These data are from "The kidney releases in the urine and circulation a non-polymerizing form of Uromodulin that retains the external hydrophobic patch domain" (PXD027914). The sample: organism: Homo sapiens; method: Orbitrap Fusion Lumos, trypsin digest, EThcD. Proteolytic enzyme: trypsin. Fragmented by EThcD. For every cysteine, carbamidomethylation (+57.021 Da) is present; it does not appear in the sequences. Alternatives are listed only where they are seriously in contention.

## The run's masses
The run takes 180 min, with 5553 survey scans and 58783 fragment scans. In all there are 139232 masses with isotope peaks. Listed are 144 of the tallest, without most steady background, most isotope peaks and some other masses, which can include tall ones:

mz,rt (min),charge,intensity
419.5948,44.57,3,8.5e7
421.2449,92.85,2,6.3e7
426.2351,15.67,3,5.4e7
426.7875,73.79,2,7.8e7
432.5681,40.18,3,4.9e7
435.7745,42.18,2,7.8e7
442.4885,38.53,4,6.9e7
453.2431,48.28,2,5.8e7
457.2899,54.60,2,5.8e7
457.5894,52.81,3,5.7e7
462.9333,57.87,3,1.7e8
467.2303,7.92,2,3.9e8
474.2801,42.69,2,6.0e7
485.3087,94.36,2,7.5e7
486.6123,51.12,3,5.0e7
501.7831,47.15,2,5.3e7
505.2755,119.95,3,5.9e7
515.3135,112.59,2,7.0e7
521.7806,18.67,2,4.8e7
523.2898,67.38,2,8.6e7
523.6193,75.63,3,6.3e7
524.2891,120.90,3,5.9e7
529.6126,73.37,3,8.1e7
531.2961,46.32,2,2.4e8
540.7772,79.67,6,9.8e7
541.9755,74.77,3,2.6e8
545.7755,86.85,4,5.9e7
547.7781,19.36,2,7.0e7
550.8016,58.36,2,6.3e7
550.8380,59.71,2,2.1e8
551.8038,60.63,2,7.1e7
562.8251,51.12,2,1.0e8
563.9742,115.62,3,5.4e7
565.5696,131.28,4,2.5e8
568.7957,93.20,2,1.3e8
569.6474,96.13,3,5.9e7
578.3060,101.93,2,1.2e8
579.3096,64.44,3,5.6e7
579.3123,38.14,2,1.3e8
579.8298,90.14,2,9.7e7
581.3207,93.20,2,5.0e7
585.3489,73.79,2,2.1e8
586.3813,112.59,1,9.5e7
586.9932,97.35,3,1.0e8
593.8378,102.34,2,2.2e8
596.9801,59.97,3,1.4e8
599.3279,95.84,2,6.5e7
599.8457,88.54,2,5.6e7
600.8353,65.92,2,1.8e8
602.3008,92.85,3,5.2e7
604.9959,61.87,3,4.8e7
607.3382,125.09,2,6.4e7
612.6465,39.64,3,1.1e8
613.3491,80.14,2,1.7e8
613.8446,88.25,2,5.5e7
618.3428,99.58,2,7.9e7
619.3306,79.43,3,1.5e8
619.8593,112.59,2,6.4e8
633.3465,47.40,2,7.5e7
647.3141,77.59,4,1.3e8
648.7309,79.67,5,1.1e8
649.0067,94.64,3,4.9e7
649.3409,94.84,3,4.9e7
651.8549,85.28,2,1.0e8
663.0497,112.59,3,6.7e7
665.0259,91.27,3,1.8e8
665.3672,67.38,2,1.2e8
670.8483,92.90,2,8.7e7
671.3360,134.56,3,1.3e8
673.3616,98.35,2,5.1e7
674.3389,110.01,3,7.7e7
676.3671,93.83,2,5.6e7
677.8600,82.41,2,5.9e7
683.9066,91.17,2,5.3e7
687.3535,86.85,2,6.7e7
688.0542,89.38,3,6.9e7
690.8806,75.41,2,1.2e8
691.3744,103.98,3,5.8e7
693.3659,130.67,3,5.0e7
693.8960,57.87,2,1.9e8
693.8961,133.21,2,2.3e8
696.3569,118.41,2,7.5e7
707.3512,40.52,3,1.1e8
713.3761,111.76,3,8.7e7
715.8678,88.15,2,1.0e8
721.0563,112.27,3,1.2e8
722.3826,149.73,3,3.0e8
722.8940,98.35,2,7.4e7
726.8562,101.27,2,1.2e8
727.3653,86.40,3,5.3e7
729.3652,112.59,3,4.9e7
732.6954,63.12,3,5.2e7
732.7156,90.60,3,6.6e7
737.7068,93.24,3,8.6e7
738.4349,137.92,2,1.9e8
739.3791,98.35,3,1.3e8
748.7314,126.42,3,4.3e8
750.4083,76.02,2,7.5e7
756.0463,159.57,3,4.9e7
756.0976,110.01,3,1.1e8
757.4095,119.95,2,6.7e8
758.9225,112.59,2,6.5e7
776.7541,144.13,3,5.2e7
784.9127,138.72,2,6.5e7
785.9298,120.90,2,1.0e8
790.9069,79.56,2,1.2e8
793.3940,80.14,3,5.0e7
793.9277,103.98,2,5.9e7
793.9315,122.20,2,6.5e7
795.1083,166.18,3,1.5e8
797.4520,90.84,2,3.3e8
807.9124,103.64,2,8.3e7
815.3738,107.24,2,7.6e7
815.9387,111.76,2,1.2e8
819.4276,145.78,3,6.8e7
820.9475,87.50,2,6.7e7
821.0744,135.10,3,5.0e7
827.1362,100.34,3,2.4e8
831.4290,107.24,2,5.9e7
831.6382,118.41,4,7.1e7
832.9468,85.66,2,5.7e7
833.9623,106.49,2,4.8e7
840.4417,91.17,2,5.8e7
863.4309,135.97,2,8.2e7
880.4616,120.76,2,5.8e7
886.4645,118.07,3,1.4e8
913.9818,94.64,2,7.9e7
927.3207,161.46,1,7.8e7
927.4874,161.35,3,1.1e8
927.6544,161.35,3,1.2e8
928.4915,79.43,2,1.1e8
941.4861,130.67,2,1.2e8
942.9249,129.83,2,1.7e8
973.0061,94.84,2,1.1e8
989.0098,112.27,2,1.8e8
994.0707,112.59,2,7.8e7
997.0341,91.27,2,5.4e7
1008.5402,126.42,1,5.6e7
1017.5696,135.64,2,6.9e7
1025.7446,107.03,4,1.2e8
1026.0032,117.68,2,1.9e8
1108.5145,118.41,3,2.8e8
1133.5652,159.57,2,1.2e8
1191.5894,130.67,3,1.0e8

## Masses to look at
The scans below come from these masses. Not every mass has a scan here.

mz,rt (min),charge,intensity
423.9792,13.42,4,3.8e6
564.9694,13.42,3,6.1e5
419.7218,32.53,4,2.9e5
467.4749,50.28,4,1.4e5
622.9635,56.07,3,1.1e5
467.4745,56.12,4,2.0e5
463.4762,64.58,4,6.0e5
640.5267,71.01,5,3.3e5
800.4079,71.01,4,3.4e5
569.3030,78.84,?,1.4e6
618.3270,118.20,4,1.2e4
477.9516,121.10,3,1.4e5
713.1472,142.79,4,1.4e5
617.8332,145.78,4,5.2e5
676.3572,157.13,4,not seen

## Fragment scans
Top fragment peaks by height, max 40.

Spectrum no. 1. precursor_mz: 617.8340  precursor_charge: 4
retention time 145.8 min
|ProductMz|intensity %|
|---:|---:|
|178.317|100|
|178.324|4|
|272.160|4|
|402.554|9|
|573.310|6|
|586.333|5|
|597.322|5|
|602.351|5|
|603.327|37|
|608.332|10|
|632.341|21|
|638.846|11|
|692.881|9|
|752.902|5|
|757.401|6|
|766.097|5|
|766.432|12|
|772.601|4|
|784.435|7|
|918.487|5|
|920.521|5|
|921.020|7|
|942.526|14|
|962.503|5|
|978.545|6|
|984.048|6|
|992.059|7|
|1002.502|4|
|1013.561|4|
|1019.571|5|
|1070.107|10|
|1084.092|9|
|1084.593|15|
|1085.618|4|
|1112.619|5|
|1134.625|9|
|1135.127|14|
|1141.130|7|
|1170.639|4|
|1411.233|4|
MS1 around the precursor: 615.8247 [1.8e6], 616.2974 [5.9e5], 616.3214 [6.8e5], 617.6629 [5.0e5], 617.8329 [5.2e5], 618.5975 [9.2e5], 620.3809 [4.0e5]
Identified fragments: y10 2+ 603.327, y10 3+ 402.554, y11 2+ 638.846, y13 2+ 752.902, b12 2+ 632.341
Hits:
1. LAHPFLDVADLAPLLCPEAHIR | 0.35

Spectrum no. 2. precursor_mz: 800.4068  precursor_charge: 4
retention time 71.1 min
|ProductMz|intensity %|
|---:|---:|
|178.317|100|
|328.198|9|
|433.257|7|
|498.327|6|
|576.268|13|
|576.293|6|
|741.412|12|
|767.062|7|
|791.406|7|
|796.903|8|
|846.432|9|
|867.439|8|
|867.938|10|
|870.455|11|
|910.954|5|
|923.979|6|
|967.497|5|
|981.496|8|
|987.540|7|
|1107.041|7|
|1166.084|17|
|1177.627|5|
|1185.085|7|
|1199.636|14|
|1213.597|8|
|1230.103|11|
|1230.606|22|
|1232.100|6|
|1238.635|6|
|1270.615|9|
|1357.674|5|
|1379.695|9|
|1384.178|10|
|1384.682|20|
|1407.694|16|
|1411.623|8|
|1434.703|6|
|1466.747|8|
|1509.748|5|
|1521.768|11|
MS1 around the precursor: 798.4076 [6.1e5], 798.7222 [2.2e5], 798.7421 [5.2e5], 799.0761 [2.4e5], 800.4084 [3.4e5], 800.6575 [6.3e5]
Identified fragments: y15 2+ 791.406, z7 741.412, z8 870.455, z17 2+ 867.439, z18 2+ 923.979, z19 2+ 981.496, z21 2+ 1107.041, z23 2+ 1185.085, z24 2+ 1213.597, z25 2+ 1270.615, z27 2+ 1384.178, z28 2+ 1434.703, c3 433.257, c9 987.540, c11 1238.635, c13 1466.747, c16 2+ 846.432, c17 2+ 910.954, c18 2+ 967.497, c23 2+ 1230.103, c27 2+ 1407.694, z17 2+ isotope 867.938, c23 2+ isotope 1230.606, z27 2+ isotope 1384.682
Hits:
1. KWTNINGVGNHDLAPGEIATHSEAINGQVR | 0.99

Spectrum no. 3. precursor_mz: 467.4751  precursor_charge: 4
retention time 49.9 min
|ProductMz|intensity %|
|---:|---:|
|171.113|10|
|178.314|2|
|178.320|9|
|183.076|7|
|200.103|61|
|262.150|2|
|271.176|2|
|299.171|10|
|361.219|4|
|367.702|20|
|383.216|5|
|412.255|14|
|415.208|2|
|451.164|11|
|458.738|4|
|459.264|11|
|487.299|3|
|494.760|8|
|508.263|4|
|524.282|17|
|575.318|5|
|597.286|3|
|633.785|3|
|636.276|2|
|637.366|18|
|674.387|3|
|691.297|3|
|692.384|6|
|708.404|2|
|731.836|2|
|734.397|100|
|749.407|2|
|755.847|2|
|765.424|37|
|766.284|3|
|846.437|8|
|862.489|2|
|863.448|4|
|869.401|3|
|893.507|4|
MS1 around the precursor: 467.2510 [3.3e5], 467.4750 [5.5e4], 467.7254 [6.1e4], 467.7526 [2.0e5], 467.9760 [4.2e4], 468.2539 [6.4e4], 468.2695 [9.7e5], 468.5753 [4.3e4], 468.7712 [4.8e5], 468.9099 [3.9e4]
Identified fragments: y8 2+ 494.760, z4 487.299, z12 2+ 731.836, b6 766.284, c5 636.276, c10 2+ 633.785, c11 2+ 691.297, c14 2+ 869.401
Hits:
1. MRTDDM(+15.99)LPICDKLDK | 0.90
Looks chimeric with: GIGALYVSR [z=2] - b2 171.113, y2 262.150, b4 299.171, y3 361.219, b5 412.255, y4 524.282, b6 575.318, y5 637.366, b7 674.387, y6 708.404, y7 765.424

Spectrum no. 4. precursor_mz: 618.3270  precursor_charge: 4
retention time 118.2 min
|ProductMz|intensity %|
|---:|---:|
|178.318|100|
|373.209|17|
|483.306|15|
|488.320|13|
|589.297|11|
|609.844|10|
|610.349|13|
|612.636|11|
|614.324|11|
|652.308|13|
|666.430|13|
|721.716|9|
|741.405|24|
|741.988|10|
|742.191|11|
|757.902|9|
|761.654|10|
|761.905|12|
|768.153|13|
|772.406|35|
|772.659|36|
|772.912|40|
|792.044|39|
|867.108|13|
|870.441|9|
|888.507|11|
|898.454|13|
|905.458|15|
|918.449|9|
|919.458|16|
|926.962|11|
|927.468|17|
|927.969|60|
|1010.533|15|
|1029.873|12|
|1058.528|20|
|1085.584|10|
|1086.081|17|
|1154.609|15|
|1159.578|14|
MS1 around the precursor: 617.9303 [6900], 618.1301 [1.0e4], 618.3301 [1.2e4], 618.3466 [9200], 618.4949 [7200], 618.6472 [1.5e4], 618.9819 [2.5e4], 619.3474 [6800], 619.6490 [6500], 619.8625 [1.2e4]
Identified fragments: no assignments
Hits: no reliable match

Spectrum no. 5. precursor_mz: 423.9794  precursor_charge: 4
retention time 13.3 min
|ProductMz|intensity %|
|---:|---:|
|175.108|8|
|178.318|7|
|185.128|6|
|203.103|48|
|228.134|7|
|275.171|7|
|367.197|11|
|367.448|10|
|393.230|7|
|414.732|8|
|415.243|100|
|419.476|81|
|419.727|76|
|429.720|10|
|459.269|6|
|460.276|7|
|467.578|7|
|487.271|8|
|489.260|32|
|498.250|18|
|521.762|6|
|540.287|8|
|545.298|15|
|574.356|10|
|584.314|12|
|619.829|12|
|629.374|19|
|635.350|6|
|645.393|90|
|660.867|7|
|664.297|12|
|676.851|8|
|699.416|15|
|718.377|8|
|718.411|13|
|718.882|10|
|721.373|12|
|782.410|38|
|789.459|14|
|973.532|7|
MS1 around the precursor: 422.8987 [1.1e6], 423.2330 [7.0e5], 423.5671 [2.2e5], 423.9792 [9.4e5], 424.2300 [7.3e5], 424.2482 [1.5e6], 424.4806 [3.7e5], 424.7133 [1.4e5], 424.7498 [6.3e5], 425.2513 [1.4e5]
Identified fragments: y2 275.171, y13 4+ 367.197, z6 699.416, z8 973.532, z8 2+ 487.271, z11 2+ 619.829, z12 2+ 676.851, b2 228.134, c6 584.314, c7 721.373, c8 2+ 429.720, c9 2+ 498.250, c12 2+ 660.867, c13 2+ 718.377, c14 2+ 782.410, prec-H2O 4+ 419.476, prec-NH3 4+ 419.727, y13 4+ isotope 367.448, c13 2+ isotope 718.882
Hits:
1. QVPNAGHHHLLVDQK | 0.99

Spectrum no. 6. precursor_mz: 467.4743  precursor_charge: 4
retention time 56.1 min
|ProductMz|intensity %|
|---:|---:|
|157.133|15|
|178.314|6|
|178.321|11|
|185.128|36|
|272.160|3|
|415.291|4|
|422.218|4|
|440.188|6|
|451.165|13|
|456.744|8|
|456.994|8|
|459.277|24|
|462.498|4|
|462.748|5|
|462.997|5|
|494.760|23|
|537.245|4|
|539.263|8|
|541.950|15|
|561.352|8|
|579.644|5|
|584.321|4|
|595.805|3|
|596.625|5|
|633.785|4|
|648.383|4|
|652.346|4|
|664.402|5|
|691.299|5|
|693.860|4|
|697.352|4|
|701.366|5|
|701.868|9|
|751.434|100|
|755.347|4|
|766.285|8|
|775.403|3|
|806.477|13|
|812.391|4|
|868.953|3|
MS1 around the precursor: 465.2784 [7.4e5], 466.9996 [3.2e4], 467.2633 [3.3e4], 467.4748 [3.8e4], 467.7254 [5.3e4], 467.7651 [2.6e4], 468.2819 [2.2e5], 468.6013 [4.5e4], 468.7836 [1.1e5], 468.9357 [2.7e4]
Same precursor as scan 3, but 6 min later. A modification may sit on another residue here, which would move the fragments between the two sites. The peaks in common include that scan's b6, c10 2+, c11 2+ and y8 2+.
Identified fragments: y8 2+ 494.760, b6 766.285, b7 2+ 440.188, c3 422.218, c4 537.245, c10 2+ 633.785, c11 2+ 691.299, c12 2+ 755.347
Hits:
1. M(+15.99)RTDDMLPICDKLDK | 0.90

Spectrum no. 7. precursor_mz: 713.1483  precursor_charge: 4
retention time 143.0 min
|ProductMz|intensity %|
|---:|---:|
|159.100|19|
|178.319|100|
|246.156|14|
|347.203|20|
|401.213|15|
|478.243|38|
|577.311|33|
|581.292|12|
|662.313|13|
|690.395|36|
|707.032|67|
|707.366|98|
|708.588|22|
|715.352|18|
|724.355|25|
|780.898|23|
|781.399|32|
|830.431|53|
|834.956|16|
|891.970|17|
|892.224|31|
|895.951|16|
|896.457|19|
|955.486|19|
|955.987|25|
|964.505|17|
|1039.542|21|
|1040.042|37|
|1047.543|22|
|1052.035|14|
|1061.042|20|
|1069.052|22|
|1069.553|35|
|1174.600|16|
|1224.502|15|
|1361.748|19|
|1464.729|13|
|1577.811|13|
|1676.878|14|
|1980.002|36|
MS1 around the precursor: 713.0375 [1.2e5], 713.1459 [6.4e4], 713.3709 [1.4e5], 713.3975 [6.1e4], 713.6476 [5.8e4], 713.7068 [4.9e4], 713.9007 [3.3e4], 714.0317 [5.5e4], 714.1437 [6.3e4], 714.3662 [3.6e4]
Identified fragments: z16 2+ 834.956
Hits:
1. TQLDVIIDPLGKPIPFGEIVGDADAKK | 0.60
Looks chimeric with: NLYDGVALTDVNTALVMTAR [z=3] - y2 246.156, y3 347.203, y4 478.243, y5 577.311, b6 662.313, y6 690.395

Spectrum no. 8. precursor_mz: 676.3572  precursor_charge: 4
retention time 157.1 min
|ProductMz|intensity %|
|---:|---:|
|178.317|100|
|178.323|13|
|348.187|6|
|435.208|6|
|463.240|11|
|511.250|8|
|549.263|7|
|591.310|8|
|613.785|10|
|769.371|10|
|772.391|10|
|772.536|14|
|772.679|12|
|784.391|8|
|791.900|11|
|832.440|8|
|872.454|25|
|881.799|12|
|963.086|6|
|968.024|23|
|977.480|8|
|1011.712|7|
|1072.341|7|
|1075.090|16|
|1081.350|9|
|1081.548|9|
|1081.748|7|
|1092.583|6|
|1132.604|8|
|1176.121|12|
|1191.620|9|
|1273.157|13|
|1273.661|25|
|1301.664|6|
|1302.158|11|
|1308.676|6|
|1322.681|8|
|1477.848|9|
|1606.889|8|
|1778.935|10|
Identified fragments: y14 2+ 791.900, z7 769.371, z8 2+ 463.240, z10 2+ 549.263, z11 2+ 613.785, z23 3+ 872.454, c13 1477.848, c14 1606.889, c16 1778.935, c17 2+ 968.024, c19 2+ 1075.090, c20 2+ 1132.604, c21 2+ 1176.121, c23 2+ 1273.157, c23 2+ isotope 1273.661
Hits:
1. AHPDVFNILLQVLEDGRLTDSHGR | 0.90

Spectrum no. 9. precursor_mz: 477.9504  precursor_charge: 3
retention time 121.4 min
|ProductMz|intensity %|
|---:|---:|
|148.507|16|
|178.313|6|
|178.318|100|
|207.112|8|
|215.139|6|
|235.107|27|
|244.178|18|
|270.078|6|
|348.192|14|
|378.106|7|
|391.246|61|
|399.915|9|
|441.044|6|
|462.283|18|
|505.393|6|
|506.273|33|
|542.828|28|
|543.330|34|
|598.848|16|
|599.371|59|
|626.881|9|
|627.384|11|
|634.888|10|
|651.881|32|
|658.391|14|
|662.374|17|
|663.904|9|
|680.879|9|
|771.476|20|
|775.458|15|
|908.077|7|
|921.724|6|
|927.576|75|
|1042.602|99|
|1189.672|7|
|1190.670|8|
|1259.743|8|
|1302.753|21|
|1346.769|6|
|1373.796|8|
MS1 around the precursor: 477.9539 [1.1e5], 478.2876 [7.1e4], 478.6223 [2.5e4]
Identified fragments: y9 2+ 542.828, y10 2+ 599.371, y10 3+ 399.915, y11 2+ 634.888, z2 244.178, z3 391.246, z4 506.273, z5 662.374, z6 775.458, z11 2+ 626.881, b2 235.107, b3 348.192, c6 658.391, c7 771.476, c8 927.576, c9 1042.602, c10 1189.672, c11 1302.753, c11 2+ 651.881, a2 207.112, y9 2+ isotope 543.330, z11 2+ isotope 627.384, c10 isotope 1190.670
Hits:
1. YALPPVIRDFIK | 0.99

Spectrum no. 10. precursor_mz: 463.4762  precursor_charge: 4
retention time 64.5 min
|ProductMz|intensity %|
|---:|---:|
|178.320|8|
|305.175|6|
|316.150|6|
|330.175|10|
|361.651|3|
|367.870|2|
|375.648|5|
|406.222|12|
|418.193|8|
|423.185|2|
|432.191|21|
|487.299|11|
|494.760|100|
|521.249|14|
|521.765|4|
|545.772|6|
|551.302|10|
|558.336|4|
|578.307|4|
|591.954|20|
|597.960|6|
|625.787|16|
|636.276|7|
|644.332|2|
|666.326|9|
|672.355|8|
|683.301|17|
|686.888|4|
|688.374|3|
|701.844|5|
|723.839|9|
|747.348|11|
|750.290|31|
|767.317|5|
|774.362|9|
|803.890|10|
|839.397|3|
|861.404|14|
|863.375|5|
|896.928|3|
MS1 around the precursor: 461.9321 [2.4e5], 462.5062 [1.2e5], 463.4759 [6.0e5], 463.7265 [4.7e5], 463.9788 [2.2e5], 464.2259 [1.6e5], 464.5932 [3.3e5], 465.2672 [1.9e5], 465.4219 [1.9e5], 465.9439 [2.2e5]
Compared with scan 6, this peptide measures about 15.99 Da lighter. The peaks in common include that scan's y8 2+. Moved by the same mass, divided by the ion's charge: that scan's b6 to 750.290, b7 2+ to 432.191, c3 to 406.222, c4 to 521.249, c10 2+ to 625.787.
Identified fragments: y8 2+ 494.760, y8 3+ 330.175, y9 2+ 551.302, y9 3+ 367.870, z4 487.299, z11 2+ 666.326, z12 2+ 723.839, z13 2+ 774.362, b6 750.290, b6 2+ 375.648, b7 863.375, b7 2+ 432.191, c2 305.175, c3 406.222, c4 521.249, c5 636.276, c6 767.317, c9 2+ 545.772, c10 2+ 625.787, c11 2+ 683.301, c12 2+ 747.348, c13 2+ 803.890, c14 2+ 861.404, b7-H2O 2+ 423.185
Hits:
1. MRTDDMLPICDKLDK | 0.99

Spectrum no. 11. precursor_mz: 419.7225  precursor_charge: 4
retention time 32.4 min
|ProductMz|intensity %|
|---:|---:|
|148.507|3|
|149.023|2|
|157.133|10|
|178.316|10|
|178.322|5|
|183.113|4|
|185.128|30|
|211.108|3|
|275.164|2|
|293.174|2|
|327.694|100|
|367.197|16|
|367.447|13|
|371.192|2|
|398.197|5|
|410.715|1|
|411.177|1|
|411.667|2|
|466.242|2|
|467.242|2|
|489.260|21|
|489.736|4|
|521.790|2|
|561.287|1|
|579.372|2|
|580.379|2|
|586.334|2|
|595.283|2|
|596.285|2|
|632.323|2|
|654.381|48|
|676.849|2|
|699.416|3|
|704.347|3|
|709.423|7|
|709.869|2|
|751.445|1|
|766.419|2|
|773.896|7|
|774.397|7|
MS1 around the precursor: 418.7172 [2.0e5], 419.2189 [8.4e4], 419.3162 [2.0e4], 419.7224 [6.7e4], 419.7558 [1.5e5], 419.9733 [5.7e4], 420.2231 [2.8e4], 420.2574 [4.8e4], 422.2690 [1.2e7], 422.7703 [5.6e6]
Relative to scan 5, this peptide measures about 17.03 Da lighter. Shared peaks include that scan's y13 4+, z6 and z12 2+. Moved by the same mass, divided by the ion's charge: that scan's b2 to 211.108, c7 to 704.347, c9 2+ to 489.736, c13 2+ to 709.869, c14 2+ to 773.896.
Identified fragments: y13 4+ 367.197, z5 586.334, z6 699.416, z12 2+ 676.849, b2 211.108, c7 704.347, c9 2+ 489.736, c13 2+ 709.869, c14 2+ 773.896, a2 183.113, y13 4+ isotope 367.447, c14 2+ isotope 774.397
Hits:
1. (-17.03)-QVPNAGHHHLLVDQK | 0.98

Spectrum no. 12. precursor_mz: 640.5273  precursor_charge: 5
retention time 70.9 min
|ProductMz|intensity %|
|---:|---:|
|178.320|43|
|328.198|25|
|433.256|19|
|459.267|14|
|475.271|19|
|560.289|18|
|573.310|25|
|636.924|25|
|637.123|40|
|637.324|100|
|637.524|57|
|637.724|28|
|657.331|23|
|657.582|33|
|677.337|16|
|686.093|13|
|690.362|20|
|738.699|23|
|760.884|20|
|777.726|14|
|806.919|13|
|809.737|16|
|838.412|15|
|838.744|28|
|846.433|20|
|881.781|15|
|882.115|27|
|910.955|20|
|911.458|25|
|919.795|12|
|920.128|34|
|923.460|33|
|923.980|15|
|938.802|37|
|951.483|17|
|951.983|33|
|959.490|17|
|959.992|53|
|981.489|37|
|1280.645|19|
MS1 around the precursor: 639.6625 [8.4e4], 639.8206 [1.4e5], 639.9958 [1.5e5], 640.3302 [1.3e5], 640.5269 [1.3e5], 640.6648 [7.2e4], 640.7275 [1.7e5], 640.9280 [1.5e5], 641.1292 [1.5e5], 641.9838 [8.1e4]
Same neutral mass as scan 2, at another charge and at about the same time. The peaks in common include that scan's c3, c16 2+, c17 2+, z18 2+ and z19 2+.
Identified fragments: y4 459.267, y5 573.310, y16 3+ 560.289, z13 2+ 690.362, z18 2+ 923.980, z19 2+ 981.489, b14 2+ 760.884, b24 3+ 838.412, c3 433.256, c12 2+ 677.337, c16 2+ 846.433, c17 2+ 910.955, c25 3+ 881.781, c26 3+ 919.795, c27 3+ 938.802, prec-H2O 5+ 636.924, prec-NH3 5+ 637.123, prec-NH3 5+ isotope 637.324, prec-NH3 5+ 2nd isotope 637.524, prec-NH3 5+ 3rd isotope 637.724, b24 3+ isotope 838.744, c25 3+ isotope 882.115, c17 2+ isotope 911.458, c26 3+ isotope 920.128
Hits:
1. KWTNINGVGNHDLAPGEIATHSEAINGQVR | 0.90

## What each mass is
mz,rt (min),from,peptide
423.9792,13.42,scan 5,QVPNAGHHHLLVDQK
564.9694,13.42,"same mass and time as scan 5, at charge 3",QVPNAGHHHLLVDQK
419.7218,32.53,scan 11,(-17.03)-QVPNAGHHHLLVDQK
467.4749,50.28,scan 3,MRTDDM(+15.99)LPICDKLDK
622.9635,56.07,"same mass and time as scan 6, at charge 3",M(+15.99)RTDDMLPICDKLDK
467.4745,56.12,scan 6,M(+15.99)RTDDMLPICDKLDK
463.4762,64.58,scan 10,MRTDDMLPICDKLDK
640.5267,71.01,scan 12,KWTNINGVGNHDLAPGEIATHSEAINGQVR
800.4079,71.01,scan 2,KWTNINGVGNHDLAPGEIATHSEAINGQVR
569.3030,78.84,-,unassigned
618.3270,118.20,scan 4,unassigned
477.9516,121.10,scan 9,YALPPVIRDFIK
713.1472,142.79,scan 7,TQLDVIIDPLGKPIPFGEIVGDADAKK (uncertain)
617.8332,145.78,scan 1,LAHPFLDVADLAPLLCPEAHIR (only a guess)
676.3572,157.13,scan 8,AHPDVFNILLQVLEDGRLTDSHGR